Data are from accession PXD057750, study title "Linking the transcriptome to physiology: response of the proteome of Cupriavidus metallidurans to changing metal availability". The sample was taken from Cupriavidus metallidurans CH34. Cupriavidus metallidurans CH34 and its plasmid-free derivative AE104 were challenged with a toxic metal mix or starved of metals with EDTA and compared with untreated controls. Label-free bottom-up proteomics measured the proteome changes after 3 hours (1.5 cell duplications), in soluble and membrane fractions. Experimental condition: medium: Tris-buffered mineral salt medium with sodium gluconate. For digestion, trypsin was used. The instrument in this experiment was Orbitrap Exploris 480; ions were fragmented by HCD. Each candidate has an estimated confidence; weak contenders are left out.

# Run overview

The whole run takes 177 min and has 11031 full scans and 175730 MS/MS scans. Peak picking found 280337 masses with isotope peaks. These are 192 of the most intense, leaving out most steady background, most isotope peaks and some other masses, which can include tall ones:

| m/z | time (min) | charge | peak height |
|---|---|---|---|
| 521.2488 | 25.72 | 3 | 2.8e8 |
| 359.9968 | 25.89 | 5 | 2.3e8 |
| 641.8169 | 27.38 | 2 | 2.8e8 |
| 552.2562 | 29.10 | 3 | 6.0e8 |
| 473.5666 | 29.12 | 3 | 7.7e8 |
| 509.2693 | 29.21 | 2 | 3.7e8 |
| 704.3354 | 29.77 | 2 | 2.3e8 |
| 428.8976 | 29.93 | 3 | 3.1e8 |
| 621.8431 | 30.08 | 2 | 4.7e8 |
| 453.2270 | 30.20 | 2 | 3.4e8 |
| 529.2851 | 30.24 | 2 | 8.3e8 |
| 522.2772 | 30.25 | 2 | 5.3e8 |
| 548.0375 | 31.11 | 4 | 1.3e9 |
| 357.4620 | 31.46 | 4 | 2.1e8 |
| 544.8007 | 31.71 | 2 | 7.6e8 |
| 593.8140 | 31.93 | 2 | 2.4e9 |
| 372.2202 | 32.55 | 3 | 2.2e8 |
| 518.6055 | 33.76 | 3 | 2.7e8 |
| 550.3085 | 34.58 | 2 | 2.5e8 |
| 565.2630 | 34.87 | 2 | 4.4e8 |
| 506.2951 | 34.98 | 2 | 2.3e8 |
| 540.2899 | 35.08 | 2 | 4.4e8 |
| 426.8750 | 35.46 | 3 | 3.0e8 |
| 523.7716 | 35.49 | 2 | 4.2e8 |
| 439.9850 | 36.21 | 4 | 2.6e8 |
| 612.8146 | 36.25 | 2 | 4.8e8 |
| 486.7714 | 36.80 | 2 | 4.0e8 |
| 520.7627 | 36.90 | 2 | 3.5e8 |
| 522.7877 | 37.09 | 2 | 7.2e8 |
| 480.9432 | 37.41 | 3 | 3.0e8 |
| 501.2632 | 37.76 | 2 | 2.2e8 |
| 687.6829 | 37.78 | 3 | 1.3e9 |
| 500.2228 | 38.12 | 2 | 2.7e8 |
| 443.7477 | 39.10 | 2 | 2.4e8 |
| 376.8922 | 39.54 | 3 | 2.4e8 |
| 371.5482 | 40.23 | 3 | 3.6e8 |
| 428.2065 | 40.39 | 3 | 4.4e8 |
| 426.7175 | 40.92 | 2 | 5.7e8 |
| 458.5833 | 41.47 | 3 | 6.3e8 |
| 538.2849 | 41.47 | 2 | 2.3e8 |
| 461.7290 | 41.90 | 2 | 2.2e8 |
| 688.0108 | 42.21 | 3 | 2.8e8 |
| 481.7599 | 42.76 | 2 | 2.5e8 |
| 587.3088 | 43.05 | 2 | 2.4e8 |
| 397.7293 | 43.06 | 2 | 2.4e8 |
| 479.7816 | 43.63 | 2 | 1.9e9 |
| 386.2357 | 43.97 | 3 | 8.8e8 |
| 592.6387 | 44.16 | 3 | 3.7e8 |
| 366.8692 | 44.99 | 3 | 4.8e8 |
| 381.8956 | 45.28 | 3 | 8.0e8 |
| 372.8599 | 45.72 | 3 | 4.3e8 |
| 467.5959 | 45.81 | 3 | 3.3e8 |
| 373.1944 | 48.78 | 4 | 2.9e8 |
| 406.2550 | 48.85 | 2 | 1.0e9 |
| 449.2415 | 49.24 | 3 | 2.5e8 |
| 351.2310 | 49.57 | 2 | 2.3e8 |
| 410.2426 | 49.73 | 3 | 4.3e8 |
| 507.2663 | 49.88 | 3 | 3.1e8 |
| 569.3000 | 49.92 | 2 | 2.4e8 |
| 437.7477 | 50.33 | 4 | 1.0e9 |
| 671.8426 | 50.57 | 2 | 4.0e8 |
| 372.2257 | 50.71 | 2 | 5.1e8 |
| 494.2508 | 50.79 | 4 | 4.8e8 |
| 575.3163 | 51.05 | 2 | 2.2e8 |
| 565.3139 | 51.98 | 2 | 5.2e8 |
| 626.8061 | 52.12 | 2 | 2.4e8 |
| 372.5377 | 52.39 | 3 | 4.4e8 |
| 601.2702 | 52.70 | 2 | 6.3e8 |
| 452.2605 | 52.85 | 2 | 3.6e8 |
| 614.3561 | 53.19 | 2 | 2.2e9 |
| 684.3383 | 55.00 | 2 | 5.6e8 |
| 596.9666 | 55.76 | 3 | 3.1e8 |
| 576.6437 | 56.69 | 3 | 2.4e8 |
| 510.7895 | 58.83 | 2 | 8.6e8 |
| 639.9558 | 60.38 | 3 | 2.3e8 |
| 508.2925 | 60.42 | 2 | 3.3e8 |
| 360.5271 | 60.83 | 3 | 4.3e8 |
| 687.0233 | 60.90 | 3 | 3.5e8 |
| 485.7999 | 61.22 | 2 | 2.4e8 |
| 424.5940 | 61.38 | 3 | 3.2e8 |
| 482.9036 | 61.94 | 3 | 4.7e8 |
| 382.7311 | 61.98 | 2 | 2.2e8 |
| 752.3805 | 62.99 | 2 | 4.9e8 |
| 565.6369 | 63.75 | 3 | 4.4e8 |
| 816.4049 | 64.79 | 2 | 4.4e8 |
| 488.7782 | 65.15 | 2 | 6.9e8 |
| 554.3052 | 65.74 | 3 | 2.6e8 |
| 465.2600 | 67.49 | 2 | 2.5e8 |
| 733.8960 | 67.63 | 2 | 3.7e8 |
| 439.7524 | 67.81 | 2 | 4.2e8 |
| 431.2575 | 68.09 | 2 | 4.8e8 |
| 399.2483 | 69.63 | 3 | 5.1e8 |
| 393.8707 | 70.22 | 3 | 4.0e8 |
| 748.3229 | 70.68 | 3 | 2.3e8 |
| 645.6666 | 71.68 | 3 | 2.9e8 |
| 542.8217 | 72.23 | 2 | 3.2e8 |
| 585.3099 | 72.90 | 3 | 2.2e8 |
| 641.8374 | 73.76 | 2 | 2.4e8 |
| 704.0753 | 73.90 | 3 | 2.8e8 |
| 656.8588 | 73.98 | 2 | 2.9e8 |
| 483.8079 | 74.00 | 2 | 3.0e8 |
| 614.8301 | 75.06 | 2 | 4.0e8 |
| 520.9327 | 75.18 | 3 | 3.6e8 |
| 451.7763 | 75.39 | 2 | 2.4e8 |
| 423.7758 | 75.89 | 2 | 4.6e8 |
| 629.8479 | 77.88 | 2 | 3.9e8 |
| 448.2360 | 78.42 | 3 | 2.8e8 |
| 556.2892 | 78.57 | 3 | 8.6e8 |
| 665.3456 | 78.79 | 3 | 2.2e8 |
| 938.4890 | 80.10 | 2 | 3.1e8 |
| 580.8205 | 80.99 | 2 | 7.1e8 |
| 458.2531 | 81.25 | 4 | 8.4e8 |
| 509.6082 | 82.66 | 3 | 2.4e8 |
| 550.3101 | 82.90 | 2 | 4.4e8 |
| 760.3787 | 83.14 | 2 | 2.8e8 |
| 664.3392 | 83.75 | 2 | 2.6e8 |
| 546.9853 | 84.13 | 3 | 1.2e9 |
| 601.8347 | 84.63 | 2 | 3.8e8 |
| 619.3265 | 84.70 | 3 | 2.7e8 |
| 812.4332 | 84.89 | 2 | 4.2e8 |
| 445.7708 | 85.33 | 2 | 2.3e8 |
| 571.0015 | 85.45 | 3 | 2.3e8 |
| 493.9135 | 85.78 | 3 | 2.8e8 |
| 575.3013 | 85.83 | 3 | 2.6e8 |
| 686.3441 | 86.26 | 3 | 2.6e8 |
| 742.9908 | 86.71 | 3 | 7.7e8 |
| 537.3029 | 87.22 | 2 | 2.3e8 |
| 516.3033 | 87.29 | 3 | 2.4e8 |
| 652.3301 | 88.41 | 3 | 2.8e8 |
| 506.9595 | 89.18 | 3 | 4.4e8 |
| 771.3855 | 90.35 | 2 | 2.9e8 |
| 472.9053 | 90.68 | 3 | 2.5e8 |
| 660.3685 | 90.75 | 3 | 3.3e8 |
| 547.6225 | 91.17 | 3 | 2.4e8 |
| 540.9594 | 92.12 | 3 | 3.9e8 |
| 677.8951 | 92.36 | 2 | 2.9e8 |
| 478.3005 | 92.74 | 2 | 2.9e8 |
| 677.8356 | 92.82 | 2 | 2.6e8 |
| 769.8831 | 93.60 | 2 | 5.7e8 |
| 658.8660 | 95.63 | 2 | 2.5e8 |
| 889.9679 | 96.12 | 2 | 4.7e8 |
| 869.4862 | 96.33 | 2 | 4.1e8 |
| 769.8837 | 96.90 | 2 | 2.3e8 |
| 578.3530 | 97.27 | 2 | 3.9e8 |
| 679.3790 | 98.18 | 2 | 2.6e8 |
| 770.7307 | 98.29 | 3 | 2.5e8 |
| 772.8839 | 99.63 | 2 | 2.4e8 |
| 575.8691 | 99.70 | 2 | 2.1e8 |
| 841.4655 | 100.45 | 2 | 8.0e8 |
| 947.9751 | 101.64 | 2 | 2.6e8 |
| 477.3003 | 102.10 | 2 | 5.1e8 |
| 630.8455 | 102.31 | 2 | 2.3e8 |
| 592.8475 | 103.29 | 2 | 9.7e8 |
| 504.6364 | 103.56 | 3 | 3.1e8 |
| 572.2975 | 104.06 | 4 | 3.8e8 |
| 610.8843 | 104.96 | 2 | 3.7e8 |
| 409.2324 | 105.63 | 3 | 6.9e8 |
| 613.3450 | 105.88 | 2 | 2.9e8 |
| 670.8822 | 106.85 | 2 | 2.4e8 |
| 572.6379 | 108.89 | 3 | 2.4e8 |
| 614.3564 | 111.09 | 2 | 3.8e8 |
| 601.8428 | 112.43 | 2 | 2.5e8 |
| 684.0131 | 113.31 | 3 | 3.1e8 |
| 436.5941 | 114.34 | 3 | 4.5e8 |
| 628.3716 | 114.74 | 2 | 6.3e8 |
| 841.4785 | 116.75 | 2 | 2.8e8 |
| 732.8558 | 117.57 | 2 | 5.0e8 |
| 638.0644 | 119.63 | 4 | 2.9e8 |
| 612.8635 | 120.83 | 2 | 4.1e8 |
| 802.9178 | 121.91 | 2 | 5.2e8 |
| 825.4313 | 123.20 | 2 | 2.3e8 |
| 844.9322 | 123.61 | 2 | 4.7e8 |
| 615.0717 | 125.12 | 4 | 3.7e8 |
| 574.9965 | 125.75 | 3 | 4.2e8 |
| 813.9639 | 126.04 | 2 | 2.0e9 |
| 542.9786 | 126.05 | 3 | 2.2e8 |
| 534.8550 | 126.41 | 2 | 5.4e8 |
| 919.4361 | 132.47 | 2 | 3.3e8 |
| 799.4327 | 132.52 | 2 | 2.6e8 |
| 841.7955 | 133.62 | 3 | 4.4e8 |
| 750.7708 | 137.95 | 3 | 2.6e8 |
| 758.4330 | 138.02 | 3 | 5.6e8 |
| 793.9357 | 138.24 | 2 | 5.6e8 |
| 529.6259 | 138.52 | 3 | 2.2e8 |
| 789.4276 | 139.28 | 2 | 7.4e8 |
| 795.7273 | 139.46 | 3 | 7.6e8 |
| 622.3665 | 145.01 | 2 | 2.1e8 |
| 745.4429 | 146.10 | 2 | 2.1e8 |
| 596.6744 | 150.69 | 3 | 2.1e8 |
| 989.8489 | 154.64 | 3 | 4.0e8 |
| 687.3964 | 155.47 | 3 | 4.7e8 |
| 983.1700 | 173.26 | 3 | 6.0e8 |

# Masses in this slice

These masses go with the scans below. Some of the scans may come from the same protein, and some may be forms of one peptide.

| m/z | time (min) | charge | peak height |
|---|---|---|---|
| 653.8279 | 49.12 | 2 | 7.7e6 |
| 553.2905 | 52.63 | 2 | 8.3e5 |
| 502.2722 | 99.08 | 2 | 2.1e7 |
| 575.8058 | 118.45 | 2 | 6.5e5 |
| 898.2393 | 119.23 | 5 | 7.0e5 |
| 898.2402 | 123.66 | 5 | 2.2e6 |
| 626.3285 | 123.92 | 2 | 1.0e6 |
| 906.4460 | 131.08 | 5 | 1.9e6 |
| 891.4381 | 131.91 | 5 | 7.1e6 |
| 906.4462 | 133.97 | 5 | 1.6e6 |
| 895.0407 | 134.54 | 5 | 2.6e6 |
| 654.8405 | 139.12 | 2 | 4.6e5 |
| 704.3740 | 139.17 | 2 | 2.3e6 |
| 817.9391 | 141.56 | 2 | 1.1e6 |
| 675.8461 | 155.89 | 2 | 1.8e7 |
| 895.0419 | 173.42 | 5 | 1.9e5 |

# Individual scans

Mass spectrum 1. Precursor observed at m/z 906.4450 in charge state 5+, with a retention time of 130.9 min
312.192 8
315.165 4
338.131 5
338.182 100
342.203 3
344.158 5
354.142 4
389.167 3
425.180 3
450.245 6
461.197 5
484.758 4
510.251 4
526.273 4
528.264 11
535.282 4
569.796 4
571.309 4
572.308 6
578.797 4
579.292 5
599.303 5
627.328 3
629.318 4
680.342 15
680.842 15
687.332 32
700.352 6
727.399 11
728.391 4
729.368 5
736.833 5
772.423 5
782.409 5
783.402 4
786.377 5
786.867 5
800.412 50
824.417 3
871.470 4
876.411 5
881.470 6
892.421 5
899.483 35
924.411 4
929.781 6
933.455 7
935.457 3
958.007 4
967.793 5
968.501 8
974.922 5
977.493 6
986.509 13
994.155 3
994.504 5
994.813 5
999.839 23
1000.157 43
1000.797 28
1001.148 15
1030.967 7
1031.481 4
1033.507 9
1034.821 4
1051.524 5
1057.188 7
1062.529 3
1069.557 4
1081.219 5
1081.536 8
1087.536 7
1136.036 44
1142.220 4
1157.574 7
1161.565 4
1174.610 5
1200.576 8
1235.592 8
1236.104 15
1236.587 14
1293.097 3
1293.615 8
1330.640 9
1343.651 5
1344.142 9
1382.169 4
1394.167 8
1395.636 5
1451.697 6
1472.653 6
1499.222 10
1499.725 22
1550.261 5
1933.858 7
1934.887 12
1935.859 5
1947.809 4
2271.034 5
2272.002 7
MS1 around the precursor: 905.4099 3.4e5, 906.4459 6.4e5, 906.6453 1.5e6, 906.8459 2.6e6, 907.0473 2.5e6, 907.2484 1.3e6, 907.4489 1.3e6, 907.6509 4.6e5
Possible identities:
1. KADGSLDLVSTSNAATPLTTDAKPLLTC[Carbamidomethyl]DVWEH[Carbamidomethyl]AYYIDYR [65%]
2. KADGSLDLVSTSNAATPLTTDAKPLLTC[Carbamidomethyl]DVWE[Carbamidomethyl]HAYYIDYR [10%]
3. another sequence or form [25%]
Positional isomers that this scan does not fully resolve.
What each peak is (top candidate):
338.182 → y2
729.368 → y5
892.421 → y6
1472.653 → y10
736.833 → y10^2
786.377 → y11^2
1947.809 → y14
1030.967 → y15^2
2271.034 → y17
1136.036 → y17^2
1235.592 → y19^2
1293.097 → y20^2
1343.651 → y21^2
1394.167 → y22^2
929.781 → y22^3
1499.222 → y24^2
999.839 → y24^3
1033.507 → y25^3
1057.188 → y26^3
315.165 → b3
572.308 → b6
687.332 → b7
800.412 → b8
899.483 → b9
450.245 → b9^2
986.509 → b10
1174.610 → b12
680.342 → b14^2
1081.536 → b31^3
782.409 → b8-18
783.402 → b8-17
881.470 → b9-18
968.501 → b10-18
484.758 → b10-18^2
1069.557 → b11-18
535.282 → b11-18^2
1157.574 → b12-17
578.797 → b12-18^2
579.292 → b12-17^2
772.423 → a8
312.192 → internal TPL
342.203 → internal LDL
344.158 → internal SNAA
389.167 → internal TTDA
528.264 → internal PLTTD
599.303 → internal PLTTDA
680.842 → b14^2+i
1236.104 → y19^2+i
1344.142 → y21^2+i
1499.725 → y24^2+i

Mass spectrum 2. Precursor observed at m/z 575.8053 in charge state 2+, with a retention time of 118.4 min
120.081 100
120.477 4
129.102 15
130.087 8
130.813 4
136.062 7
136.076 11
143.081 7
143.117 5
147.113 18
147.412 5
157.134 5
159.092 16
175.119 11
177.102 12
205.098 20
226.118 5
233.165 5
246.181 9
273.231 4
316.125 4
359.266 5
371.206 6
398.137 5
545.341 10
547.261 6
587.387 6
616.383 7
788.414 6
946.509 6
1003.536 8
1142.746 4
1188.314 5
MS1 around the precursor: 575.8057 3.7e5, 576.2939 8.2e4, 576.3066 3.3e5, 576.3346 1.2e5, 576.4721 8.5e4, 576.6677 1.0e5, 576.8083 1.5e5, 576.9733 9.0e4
Possible identities:
1. FGSGWAWLVK [99%]
What each peak is:
147.113 → y1
246.181 → y2
359.266 → y3
545.341 → y4
616.383 → y5
946.509 → y8
1003.536 → y9
205.098 → b2
129.102 → y1-18
130.087 → y1-17
177.102 → a2
371.206 → internal AWL
120.081 → immonium F
159.092 → immonium W

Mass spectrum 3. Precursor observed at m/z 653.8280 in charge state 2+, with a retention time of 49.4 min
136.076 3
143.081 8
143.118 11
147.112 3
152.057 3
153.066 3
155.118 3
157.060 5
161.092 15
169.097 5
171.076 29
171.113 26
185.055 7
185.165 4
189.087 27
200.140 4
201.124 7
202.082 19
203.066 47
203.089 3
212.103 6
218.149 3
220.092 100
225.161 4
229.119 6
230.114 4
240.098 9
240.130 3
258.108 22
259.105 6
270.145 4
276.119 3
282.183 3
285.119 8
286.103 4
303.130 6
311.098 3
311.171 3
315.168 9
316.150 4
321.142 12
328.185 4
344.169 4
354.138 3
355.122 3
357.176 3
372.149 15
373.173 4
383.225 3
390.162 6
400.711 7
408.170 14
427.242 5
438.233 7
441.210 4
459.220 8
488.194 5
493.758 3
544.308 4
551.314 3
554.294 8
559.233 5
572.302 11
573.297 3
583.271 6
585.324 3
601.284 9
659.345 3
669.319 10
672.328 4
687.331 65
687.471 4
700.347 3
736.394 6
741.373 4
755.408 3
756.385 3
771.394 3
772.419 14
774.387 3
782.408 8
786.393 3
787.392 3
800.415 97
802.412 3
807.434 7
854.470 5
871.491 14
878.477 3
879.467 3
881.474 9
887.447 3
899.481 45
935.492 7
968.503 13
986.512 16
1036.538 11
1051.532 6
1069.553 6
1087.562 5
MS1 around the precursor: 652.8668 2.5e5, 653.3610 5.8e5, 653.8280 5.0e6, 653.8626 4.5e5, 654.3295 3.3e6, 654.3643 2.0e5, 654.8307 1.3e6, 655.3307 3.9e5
Possible identities:
1. KADGSLDLVSTSN [99%]
What each peak is:
220.092 → y2
321.142 → y3
408.170 → y4
200.140 → b2
315.168 → b3
459.220 → b5
572.302 → b6
687.331 → b7
344.169 → b7^2
800.415 → b8
400.711 → b8^2
899.481 → b9
986.512 → b10
493.758 → b10^2
1087.562 → b11
202.082 → y2-18
203.066 → y2-17
303.130 → y3-18
390.162 → y4-18
441.210 → b5-18
554.294 → b6-18
669.319 → b7-18
782.408 → b8-18
881.474 → b9-18
968.503 → b10-18
1069.553 → b11-18
544.308 → a6
772.419 → a8
871.491 → a9
161.092 → internal ST-28
171.076 → internal ST-18
189.087 → internal ST
201.124 → internal SL
229.119 → internal LD
258.108 → internal STS-18
276.119 → internal STS
316.150 → internal SLD
328.185 → internal DLV
373.173 → internal DGSL

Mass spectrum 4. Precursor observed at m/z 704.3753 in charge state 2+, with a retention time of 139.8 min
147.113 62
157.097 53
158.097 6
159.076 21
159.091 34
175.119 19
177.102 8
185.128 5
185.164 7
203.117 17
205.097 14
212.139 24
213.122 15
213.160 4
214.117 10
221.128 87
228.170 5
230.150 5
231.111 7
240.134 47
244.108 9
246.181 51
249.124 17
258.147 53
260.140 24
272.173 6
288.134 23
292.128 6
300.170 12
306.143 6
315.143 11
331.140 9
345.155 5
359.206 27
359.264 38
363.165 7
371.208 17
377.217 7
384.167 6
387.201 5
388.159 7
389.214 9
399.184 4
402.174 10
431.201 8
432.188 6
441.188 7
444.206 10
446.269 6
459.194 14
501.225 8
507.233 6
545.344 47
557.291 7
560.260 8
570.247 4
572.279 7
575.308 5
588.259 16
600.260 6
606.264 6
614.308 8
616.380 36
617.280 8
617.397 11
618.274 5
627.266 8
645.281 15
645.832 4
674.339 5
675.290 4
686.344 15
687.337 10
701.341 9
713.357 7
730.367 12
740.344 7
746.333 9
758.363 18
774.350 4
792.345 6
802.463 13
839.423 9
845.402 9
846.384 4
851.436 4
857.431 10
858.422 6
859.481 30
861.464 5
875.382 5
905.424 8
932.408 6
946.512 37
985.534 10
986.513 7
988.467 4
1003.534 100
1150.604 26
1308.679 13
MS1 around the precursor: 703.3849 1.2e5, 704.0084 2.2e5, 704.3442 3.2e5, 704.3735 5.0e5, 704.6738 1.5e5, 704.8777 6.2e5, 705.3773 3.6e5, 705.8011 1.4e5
Relative to scan 2, this peptide measures about 257.14 Da heavier. The peaks in common include that scan's y1, y2, y3, y4, y5, y8 and y9.
Possible identities:
1. VGTFGSGWAWLVK [99%]
What each peak is:
147.113 → y1
246.181 → y2
359.264 → y3
545.344 → y4
616.380 → y5
802.463 → y6
859.481 → y7
946.512 → y8
1003.534 → y9
1150.604 → y10
1308.679 → y12
157.097 → b2
258.147 → b3
228.170 → y2-18
985.534 → y9-18
986.513 → y9-17
645.832 → y12-18^2
240.134 → b3-18
387.201 → b4-18
774.350 → b8-18
845.402 → b9-18
230.150 → a3
159.076 → internal GT
177.102 → internal FG-28
185.164 → internal LV-28
205.097 → internal FG
213.160 → internal LV
221.128 → internal TF-28
231.111 → internal TF-18
244.108 → internal GW
249.124 → internal TF
288.134 → internal GTF-18
292.128 → internal FGS
300.170 → internal WL
306.143 → internal GTF
315.143 → internal GWA
331.140 → internal SGW
363.165 → internal GTFG
371.208 → internal AWL
388.159 → internal GSGW
402.174 → internal SGWA
444.206 → internal WAW
501.225 → internal GWAW
557.291 → internal WAWL
159.091 → immonium W

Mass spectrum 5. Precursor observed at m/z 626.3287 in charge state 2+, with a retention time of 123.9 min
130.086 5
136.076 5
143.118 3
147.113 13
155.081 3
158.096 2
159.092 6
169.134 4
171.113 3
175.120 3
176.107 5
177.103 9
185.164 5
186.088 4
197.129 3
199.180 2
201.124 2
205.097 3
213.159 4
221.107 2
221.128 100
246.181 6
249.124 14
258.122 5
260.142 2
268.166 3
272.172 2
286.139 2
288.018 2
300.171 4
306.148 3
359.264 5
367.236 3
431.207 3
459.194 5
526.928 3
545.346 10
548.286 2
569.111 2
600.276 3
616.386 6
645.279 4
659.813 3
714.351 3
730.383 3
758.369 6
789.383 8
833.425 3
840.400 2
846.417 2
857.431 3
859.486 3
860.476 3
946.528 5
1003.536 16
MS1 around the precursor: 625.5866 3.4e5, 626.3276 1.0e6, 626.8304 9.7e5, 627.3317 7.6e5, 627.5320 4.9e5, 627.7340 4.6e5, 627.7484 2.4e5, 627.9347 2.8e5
Compared with scan 2, this peptide measures about 101.05 Da heavier. Recurring here: that scan's y1, y2, y3, y4, y5, y8 and y9. Moved by the same mass: that scan's b2 to 306.148 (b3 here).
Possible identities:
1. TFGSGWAWLVK [99%]
What each peak is:
147.113 → y1
246.181 → y2
359.264 → y3
545.346 → y4
616.386 → y5
859.486 → y7
946.528 → y8
1003.536 → y9
249.124 → b2
306.148 → b3
130.086 → y1-17
221.128 → a2
177.103 → internal FG-28
185.164 → internal LV-28
205.097 → internal FG
213.159 → internal LV
258.122 → internal WA
300.171 → internal WL
159.092 → immonium W

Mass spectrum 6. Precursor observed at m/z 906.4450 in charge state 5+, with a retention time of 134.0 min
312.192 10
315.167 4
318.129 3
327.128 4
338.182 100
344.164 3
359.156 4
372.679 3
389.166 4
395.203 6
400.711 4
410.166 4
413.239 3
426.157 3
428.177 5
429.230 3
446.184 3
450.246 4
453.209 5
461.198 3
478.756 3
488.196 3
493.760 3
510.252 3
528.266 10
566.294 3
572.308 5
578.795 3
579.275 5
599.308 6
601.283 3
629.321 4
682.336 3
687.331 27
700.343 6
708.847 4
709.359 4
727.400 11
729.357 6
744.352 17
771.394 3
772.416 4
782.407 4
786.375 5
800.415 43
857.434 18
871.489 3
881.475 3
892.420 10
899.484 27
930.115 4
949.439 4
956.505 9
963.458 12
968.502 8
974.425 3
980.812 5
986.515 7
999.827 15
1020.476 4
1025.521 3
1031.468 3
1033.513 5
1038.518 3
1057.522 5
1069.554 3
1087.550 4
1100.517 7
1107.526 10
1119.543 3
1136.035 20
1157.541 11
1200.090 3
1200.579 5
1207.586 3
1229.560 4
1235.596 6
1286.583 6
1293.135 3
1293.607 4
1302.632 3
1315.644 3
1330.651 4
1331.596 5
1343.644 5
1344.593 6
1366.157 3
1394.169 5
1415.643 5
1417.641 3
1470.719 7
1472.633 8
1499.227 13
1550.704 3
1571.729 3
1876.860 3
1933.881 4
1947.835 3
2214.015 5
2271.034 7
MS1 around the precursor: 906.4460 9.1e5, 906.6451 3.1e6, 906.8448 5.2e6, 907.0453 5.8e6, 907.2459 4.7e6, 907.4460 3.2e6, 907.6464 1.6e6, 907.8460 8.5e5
Compared with scan 3, the neutral mass is about 3221.55 Da heavier. Shared peaks include that scan's b3, b6, b7, b8, b8^2, b9, b10 and b10^2.
Possible identities:
1. KADGSLDLVSTSNAATPLTTDAKPLLTC[Carbamidomethyl]DVWEH[Carbamidomethyl]AYYIDYR [70%]
2. another sequence or form [30%]
What each peak is:
338.182 → y2
453.209 → y3
566.294 → y4
729.357 → y5
892.420 → y6
963.458 → y7
1157.541 → y8
579.275 → y8^2
1286.583 → y9
1571.729 → y11
786.375 → y11^2
1947.835 → y14
974.425 → y14^2
2271.034 → y17
1136.035 → y17^2
1200.090 → y18^2
1235.596 → y19^2
1343.644 → y21^2
1394.169 → y22^2
1499.227 → y24^2
999.827 → y24^3
1033.513 → y25^3
315.167 → b3
572.308 → b6
687.331 → b7
800.415 → b8
400.711 → b8^2
899.484 → b9
450.246 → b9^2
986.515 → b10
493.760 → b10^2
782.407 → b8-18
881.475 → b9-18
968.502 → b10-18
1069.554 → b11-18
578.795 → b12-18^2
1470.719 → b29-17^2
772.416 → a8
871.489 → a9
312.192 → internal TPL
318.129 → internal TTD
389.166 → internal TTDA
413.239 → internal TPLT
528.266 → internal PLTTD
599.308 → internal PLTTDA

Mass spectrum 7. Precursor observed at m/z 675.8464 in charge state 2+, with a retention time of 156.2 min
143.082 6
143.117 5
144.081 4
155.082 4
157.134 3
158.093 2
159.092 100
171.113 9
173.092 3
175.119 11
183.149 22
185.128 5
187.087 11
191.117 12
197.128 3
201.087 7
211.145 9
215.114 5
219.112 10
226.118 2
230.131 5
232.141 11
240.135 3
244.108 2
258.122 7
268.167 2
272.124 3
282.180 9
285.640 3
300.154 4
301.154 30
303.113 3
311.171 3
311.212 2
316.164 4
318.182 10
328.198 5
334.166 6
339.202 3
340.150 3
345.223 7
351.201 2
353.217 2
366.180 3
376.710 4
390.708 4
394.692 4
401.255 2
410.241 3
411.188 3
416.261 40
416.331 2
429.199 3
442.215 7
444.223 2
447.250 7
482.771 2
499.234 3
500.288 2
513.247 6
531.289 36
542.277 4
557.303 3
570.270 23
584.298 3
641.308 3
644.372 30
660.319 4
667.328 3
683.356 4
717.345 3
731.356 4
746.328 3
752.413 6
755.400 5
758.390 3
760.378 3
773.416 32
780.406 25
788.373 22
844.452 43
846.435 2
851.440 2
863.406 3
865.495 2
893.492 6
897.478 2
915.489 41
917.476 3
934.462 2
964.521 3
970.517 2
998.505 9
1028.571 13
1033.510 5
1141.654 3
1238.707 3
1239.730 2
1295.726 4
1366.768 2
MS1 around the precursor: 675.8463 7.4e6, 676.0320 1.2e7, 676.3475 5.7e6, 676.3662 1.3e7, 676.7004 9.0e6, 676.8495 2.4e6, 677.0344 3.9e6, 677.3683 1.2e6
Possible identities: no reliable match

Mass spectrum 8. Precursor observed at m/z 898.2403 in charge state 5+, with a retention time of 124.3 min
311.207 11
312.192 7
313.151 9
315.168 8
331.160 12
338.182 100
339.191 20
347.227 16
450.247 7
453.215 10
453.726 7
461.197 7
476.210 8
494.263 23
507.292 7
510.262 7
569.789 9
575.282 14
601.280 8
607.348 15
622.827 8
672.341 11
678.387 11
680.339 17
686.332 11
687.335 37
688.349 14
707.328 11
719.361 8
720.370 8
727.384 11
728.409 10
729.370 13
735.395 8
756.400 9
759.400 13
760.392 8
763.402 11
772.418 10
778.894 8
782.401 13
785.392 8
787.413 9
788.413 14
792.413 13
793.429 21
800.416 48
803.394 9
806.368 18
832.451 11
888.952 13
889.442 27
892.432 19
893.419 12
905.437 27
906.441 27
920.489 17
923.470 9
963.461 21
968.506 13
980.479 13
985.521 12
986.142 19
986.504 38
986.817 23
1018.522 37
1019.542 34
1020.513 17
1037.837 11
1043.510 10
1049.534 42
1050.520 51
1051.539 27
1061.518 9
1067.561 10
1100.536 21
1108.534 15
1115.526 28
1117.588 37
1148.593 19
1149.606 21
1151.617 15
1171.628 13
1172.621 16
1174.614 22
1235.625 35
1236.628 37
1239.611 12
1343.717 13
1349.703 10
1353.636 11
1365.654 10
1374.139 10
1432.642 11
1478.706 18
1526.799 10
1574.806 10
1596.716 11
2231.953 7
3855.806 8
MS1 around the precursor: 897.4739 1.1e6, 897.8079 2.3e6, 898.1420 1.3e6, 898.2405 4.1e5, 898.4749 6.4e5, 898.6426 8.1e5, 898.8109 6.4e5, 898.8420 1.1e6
Possible identities:
1. KADGSLDLVSTSNAATPLTTDAKPLLTC[Carbamidomethyl]DVW[Oxidation]EHAYYIDYR [35%]
2. another sequence or form [65%]
What each peak is:
338.182 → y2
453.215 → y3
729.370 → y5
892.432 → y6
963.461 → y7
1100.536 → y8
1115.526 → y17^2
1478.706 → y24^2
986.142 → y24^3
1043.510 → y26^3
315.168 → b3
687.335 → b7
800.416 → b8
450.247 → b9^2
986.504 → b10
1174.614 → b12
680.339 → b14^2
707.328 → y10-18^2
782.401 → b8-18
968.506 → b10-18
772.418 → a8
312.192 → internal TPL

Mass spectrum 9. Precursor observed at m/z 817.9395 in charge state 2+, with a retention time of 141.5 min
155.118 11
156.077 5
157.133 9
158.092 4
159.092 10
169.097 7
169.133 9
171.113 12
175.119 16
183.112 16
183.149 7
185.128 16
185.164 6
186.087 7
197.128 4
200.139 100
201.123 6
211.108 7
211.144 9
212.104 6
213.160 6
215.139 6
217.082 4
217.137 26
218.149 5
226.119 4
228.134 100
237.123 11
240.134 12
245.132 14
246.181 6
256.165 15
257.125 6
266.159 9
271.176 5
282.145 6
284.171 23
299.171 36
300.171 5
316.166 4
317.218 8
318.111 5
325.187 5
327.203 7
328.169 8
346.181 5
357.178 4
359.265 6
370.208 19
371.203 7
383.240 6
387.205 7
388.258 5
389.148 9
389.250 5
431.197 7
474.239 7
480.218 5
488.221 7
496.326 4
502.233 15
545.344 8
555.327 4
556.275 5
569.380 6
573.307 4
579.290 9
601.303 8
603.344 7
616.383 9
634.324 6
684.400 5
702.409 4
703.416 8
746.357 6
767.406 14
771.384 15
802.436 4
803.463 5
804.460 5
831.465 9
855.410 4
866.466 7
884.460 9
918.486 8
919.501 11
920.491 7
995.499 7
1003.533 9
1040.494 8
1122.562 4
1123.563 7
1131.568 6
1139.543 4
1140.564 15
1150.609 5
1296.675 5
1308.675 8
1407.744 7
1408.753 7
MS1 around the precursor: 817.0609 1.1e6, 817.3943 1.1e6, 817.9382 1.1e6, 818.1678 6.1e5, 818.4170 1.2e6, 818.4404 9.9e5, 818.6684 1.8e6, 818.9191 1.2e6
Against scan 4, the neutral mass is about 227.13 Da heavier. The peaks in common include that scan's y2, y3, y4, y5, y9, y10 and y12.
Possible identities:
1. [Carbamidomethyl]-VAVGTFGSGWAWLVK [70%]
2. another sequence or form [30%]
What each peak is:
246.181 → y2
359.265 → y3
545.344 → y4
616.383 → y5
1003.533 → y9
1150.609 → y10
1308.675 → y12
1407.744 → y13
228.134 → b2
327.203 → b3
200.139 → a2
159.092 → immonium W
1408.753 → y13+i

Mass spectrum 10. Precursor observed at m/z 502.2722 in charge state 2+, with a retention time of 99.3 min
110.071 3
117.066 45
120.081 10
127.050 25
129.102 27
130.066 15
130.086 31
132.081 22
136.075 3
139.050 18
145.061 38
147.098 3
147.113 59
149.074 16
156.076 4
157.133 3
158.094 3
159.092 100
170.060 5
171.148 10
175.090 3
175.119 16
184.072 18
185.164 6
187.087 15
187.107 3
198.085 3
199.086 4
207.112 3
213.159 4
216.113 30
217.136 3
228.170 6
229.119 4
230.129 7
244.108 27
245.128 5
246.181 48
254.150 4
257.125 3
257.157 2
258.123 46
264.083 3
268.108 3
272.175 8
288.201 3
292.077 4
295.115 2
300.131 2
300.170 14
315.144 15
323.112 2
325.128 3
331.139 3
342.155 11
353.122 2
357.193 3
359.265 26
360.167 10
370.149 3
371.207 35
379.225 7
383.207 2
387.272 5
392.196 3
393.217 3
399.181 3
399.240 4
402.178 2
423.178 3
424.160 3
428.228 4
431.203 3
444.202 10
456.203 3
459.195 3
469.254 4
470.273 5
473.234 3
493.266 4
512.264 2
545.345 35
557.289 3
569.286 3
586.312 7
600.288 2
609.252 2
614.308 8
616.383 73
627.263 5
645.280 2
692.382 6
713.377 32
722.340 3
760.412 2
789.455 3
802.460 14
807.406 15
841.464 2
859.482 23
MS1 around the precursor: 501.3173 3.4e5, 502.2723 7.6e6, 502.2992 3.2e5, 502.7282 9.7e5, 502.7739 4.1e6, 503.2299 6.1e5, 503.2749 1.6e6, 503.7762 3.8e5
Compared with scan 2, this peptide measures about 147.07 Da lighter. The peaks in common include that scan's y1, y2, y3, y4 and y5.
Possible identities:
1. GSGWAWLVK [99%]
What each peak is:
147.113 → y1
246.181 → y2
359.265 → y3
545.345 → y4
616.383 → y5
802.460 → y6
859.482 → y7
145.061 → b2
459.195 → b5
645.280 → b6
129.102 → y1-18
130.086 → y1-17
228.170 → y2-18
393.217 → y6-17^2
127.050 → b2-18
184.072 → b3-18
370.149 → b4-18
627.263 → b6-18
117.066 → a2
431.203 → a5
493.266 → parent-18^2
185.164 → internal LV-28
213.159 → internal LV
216.113 → internal GW-28
230.129 → internal WA-28
244.108 → internal GW
258.123 → internal WA
272.175 → internal WL-28
300.170 → internal WL
315.144 → internal GWA
331.139 → internal SGW
371.207 → internal AWL
399.240 → internal WLV
402.178 → internal SGWA
444.202 → internal WAW
470.273 → internal AWLV
557.289 → internal WAWL
159.092 → immonium W

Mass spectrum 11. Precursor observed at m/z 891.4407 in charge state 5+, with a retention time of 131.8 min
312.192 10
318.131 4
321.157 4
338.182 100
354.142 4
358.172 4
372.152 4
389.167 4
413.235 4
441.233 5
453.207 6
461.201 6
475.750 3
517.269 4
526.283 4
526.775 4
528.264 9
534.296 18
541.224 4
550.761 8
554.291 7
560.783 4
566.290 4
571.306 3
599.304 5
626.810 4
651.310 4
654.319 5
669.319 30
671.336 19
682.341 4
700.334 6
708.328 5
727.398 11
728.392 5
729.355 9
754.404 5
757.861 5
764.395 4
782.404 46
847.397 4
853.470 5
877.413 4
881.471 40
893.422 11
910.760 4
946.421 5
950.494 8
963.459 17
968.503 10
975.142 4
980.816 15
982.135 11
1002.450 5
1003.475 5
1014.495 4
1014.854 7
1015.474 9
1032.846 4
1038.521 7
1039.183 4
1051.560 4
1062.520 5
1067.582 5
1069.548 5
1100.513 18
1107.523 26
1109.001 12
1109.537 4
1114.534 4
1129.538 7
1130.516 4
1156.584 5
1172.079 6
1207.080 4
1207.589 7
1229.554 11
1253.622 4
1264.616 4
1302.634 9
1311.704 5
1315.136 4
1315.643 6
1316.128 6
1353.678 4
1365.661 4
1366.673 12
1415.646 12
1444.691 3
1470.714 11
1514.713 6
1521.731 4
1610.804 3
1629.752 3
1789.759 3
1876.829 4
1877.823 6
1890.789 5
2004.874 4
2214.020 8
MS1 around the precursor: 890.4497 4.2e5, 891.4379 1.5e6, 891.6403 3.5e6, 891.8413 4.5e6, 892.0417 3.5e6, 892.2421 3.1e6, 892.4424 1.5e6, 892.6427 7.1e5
Possible identities:
1. KAD[Dehydrated]GSLDLVSTSNAATPLTTDAKPLLTC[Carbamidomethyl]DVWEHAYYIDYR [35%]
2. KADGS[Dehydrated]LDLVSTSNAATPLTTDAKPLLTC[Carbamidomethyl]DVWEHAYYIDYR [30%]
3. KADGSLD[Dehydrated]LVSTSNAATPLTTDAKPLLTC[Carbamidomethyl]DVWEHAYYIDYR [25%]
4. another sequence or form [10%]
Positional isomers that this scan does not fully resolve.
What each peak is (top candidate):
338.182 → y2
453.207 → y3
566.290 → y4
729.355 → y5
963.459 → y7
1100.513 → y8
550.761 → y8^2
1229.554 → y9
1415.646 → y10
708.328 → y10^2
1514.713 → y11
757.861 → y11^2
1629.752 → y12
1789.759 → y13
1890.789 → y14
1002.450 → y15^2
2214.020 → y17
1107.523 → y17^2
1207.080 → y19^2
1264.616 → y20^2
1315.136 → y21^2
1365.661 → y22^2
910.760 → y22^3
1470.714 → y24^2
980.816 → y24^3
1014.495 → y25^3
554.291 → b6
669.319 → b7
782.404 → b8
881.471 → b9
441.233 → b9^2
968.503 → b10
1069.548 → b11
1156.584 → b12
671.336 → b14^2
1610.804 → b17
321.157 → y2-17
946.421 → y7-17
651.310 → b7-18
764.395 → b8-18
950.494 → b10-18
475.750 → b10-18^2
1051.560 → b11-18
526.283 → b11-18^2
526.775 → b11-17^2
1253.622 → b13-17
626.810 → b13-18^2
754.404 → a8
312.192 → internal TPL
318.131 → internal TTD
358.172 → internal NAAT
389.167 → internal TTDA
528.264 → internal PLTTD
599.304 → internal PLTTDA
700.334 → internal PLLTC[Carbamidomethyl]D
1207.589 → y19^2+i
1315.643 → y21^2+i

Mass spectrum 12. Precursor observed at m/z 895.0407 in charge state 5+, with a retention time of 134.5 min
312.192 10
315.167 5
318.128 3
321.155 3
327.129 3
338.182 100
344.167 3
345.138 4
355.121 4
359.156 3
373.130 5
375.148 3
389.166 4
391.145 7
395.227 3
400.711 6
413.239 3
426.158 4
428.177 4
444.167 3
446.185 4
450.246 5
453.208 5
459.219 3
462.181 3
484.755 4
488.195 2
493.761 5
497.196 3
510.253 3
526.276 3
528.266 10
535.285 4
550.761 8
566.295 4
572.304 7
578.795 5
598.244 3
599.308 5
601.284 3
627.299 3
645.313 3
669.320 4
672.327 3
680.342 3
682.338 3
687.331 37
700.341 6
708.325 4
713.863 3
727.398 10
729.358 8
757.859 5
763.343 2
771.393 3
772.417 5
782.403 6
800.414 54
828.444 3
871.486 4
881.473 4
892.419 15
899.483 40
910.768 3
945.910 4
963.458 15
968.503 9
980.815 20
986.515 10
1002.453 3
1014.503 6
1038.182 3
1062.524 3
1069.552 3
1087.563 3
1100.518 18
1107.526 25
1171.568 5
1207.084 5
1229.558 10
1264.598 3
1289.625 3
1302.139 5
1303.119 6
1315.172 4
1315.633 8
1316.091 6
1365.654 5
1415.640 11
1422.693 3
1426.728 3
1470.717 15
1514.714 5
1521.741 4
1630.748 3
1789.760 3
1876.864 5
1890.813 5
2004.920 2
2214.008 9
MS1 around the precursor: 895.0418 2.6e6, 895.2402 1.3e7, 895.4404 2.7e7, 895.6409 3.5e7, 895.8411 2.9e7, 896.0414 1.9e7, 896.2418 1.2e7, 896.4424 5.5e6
Relative to scan 3, this peptide measures about 3164.53 Da heavier. Recurring here: scan 3's b7, b7^2, b8, b8^2, b9, b10, b10^2 and b11.
Possible identities:
1. KADGSLDLVSTSNAATPLTTDAKPLLTC[Carbamidomethyl]DVWEHAYYIDYR [99%]
What each peak is:
338.182 → y2
453.208 → y3
566.295 → y4
729.358 → y5
892.419 → y6
963.458 → y7
1100.518 → y8
550.761 → y8^2
1229.558 → y9
1415.640 → y10
708.325 → y10^2
1514.714 → y11
757.859 → y11^2
1789.760 → y13
1890.813 → y14
945.910 → y14^2
1002.453 → y15^2
1107.526 → y17^2
1171.568 → y18^2
1207.084 → y19^2
1264.598 → y20^2
1365.654 → y22^2
910.768 → y22^3
1470.717 → y24^2
980.815 → y24^3
1014.503 → y25^3
1038.182 → y26^3
315.167 → b3
459.219 → b5
572.304 → b6
687.331 → b7
344.167 → b7^2
800.414 → b8
400.711 → b8^2
899.483 → b9
450.246 → b9^2
986.515 → b10
493.761 → b10^2
1087.563 → b11
680.342 → b14^2
321.155 → y2-17
669.320 → b7-18
782.403 → b8-18
881.473 → b9-18
968.503 → b10-18
484.755 → b10-18^2
1069.552 → b11-18
535.285 → b11-18^2
578.795 → b12-18^2
772.417 → a8
871.486 → a9
312.192 → internal TPL
318.128 → internal TTD
389.166 → internal TTDA
413.239 → internal TPLT
528.266 → internal PLTTD
599.308 → internal PLTTDA

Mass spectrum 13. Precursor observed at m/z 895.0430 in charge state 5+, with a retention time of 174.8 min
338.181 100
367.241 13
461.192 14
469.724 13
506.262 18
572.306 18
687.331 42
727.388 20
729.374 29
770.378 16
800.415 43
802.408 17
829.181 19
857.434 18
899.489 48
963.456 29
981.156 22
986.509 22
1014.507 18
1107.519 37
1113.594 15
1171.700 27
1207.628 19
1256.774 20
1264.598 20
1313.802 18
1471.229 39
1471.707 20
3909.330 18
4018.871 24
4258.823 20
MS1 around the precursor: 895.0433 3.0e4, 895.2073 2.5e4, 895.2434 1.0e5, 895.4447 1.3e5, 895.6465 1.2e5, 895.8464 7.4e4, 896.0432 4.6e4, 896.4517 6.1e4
The same precursor as scan 12, but 40 min later. The peaks in common include scan 12's b8, b9, b10, y2, y7, y17^2, y20^2 and y25^3.
Possible identities:
1. KADGSLDLVSTSNAATPLTTDAKPLLTC[Carbamidomethyl]DVWEHAYYIDYR [90%]
What each peak is:
338.181 → y2
963.456 → y7
1107.519 → y17^2
1264.598 → y20^2
1014.507 → y25^3
572.306 → b6
687.331 → b7
800.415 → b8
899.489 → b9
986.509 → b10

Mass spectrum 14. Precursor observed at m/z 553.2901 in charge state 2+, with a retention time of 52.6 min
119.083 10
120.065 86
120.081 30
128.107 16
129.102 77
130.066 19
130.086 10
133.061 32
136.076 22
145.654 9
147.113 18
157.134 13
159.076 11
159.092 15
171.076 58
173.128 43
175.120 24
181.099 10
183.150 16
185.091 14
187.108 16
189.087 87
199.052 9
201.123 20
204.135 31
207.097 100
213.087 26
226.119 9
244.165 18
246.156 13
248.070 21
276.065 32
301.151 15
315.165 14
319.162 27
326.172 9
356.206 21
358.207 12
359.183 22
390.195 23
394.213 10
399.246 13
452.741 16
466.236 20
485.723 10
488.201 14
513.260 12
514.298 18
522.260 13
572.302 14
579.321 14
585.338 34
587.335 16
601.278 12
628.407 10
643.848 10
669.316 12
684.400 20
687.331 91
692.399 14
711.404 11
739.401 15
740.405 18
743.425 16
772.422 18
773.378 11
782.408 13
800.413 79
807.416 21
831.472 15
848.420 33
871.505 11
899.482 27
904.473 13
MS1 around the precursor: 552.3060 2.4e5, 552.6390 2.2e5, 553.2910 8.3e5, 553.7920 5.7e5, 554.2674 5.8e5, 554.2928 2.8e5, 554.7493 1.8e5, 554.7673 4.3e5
Relative to scan 3, the neutral mass is about 201.08 Da lighter. The peaks in common include scan 3's b3, b6, b7, b8 and b9. Shifted by that mass: that scan's y3 to 120.065 (y1 here), y4 to 207.097 (y2 here).
Possible identities:
1. KADGSLDLVST [99%]
What each peak is:
120.065 → y1
207.097 → y2
315.165 → b3
572.302 → b6
687.331 → b7
800.413 → b8
899.482 → b9
189.087 → y2-18
669.316 → b7-18
782.408 → b8-18
772.422 → a8

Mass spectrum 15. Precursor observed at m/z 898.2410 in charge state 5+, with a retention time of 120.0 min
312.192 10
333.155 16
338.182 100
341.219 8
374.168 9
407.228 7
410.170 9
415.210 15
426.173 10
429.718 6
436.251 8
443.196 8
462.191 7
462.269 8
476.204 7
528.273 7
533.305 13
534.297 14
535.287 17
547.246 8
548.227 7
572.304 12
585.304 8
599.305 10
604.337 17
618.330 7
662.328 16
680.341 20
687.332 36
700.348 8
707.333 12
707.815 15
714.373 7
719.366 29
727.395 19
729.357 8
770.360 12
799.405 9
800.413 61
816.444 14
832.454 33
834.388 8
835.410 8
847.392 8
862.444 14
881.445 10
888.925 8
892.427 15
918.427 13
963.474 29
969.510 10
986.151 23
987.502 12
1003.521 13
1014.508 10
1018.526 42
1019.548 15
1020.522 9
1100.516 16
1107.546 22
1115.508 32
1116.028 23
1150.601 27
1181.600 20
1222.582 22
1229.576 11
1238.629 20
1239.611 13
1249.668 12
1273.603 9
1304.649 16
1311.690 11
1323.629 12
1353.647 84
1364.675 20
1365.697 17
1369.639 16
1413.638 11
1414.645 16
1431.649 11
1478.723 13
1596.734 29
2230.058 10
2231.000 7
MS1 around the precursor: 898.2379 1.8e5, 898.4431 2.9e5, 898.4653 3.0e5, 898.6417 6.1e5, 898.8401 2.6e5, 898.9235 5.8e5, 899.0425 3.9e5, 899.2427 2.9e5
Possible identities:
1. KADGSLDLVSTSNAATPLTTDAKPLLTC[Carbamidomethyl]DVW[Oxidation]EHAYYIDYR [40%]
2. another sequence or form [60%]
What each peak is:
338.182 → y2
729.357 → y5
892.427 → y6
963.474 → y7
1100.516 → y8
1229.576 → y9
1431.649 → y10
2230.058 → y17
1115.508 → y17^2
1478.723 → y24^2
986.151 → y24^3
835.410 → y37^5
572.304 → b6
687.332 → b7
800.413 → b8
680.341 → b14^2
1413.638 → y10-18
707.815 → y10-17^2
535.287 → b11-18^2
707.333 → b15-17^2
862.444 → b18-18^2
312.192 → internal TPL
374.168 → internal TSNA
585.304 → internal PLLTC[Carbamidomethyl]
599.305 → internal PLTTDA
1414.645 → y10-18+i

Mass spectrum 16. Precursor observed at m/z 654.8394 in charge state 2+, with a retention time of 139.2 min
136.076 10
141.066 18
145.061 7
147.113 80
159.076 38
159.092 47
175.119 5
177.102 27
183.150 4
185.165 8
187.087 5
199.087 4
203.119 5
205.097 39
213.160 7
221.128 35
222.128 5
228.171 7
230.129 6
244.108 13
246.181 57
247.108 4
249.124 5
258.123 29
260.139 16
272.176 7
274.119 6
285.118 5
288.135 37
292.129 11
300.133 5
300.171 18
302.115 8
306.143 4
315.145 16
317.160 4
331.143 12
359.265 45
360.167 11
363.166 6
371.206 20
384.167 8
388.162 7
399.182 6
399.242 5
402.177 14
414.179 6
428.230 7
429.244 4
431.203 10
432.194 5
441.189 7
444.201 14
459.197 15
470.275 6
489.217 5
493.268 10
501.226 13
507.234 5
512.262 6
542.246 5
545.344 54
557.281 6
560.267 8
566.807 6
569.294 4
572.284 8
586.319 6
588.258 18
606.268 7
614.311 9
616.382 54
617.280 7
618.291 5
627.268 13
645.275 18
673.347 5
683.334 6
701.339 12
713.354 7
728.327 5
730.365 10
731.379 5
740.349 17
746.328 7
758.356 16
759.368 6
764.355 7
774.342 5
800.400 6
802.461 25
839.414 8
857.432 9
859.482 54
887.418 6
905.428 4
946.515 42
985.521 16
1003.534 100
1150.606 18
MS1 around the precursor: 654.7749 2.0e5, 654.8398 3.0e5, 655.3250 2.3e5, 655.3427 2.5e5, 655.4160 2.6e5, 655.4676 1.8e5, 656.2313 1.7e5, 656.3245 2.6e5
Against scan 5, this peptide measures about 57.02 Da heavier. The peaks in common include that scan's y1, y2, y3, y4, y5, y7, y8 and y9. Moved by the same mass: that scan's b2 to 306.143 (b3 here), b3 to 363.166 (b4 here).
Possible identities:
1. GTFGSGWAWLVK [99%]
What each peak is:
147.113 → y1
246.181 → y2
359.265 → y3
545.344 → y4
616.382 → y5
802.461 → y6
859.482 → y7
946.515 → y8
1003.534 → y9
1150.606 → y10
159.076 → b2
306.143 → b3
363.166 → b4
228.171 → y2-18
985.521 → y9-18
493.268 → y9-18^2
141.066 → b2-18
288.135 → b3-18
746.328 → b8-18
145.061 → internal GS
177.102 → internal FG-28
185.165 → internal LV-28
205.097 → internal FG
213.160 → internal LV
221.128 → internal TF-28
230.129 → internal WA-28
244.108 → internal GW
249.124 → internal TF
258.123 → internal WA
272.176 → internal WL-28
274.119 → internal FGS-18
292.129 → internal FGS
300.171 → internal WL
315.145 → internal GWA
371.206 → internal AWL
388.162 → internal GSGW
399.242 → internal WLV
402.177 → internal SGWA
444.201 → internal WAW
470.275 → internal AWLV
501.226 → internal GWAW
159.092 → immonium W

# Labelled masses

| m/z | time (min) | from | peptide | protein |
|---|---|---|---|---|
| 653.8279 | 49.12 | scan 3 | KADGSLDLVSTSN | sodB |
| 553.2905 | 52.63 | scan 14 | KADGSLDLVST | sodB |
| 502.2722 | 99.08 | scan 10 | GSGWAWLVK | sodB |
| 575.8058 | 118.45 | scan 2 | FGSGWAWLVK | sodB |
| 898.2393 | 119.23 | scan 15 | KADGSLDLVSTSNAATPLTTDAKPLLTC[Carbamidomethyl]DVW[Oxidation]EHAYYIDYR (only a guess) | sodB, if the peptide is right |
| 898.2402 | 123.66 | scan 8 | KADGSLDLVSTSNAATPLTTDAKPLLTC[Carbamidomethyl]DVW[Oxidation]EHAYYIDYR (only a guess) | sodB, if the peptide is right |
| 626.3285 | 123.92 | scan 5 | TFGSGWAWLVK | sodB |
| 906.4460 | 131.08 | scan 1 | KADGSLDLVSTSNAATPLTTDAKPLLTC[Carbamidomethyl]DVWEH[Carbamidomethyl]AYYIDYR (uncertain) | sodB, if the peptide is right |
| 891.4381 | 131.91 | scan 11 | KAD[Dehydrated]GSLDLVSTSNAATPLTTDAKPLLTC[Carbamidomethyl]DVWEHAYYIDYR (site uncertain) | sodB |
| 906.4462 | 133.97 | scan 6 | KADGSLDLVSTSNAATPLTTDAKPLLTC[Carbamidomethyl]DVWEH[Carbamidomethyl]AYYIDYR (uncertain) | sodB, if the peptide is right |
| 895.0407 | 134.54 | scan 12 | KADGSLDLVSTSNAATPLTTDAKPLLTC[Carbamidomethyl]DVWEHAYYIDYR | sodB |
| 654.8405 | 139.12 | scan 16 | GTFGSGWAWLVK | sodB |
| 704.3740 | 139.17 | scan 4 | VGTFGSGWAWLVK | sodB |
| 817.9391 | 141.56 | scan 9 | [Carbamidomethyl]-VAVGTFGSGWAWLVK (uncertain) | sodB, if the peptide is right |
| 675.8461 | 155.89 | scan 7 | no label | - |
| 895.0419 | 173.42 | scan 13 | KADGSLDLVSTSNAATPLTTDAKPLLTC[Carbamidomethyl]DVWEHAYYIDYR | sodB |

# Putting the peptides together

- Scans 2, 3, 4, 5, 10, 11, 12, 13, 14 and 16: 8 peptides of Superoxide dismutase (sodB, Q1LR01). These scans cover residues 116-168 of its 192 residues. Scans 1, 6, 8, 9 and 15 may belong here too.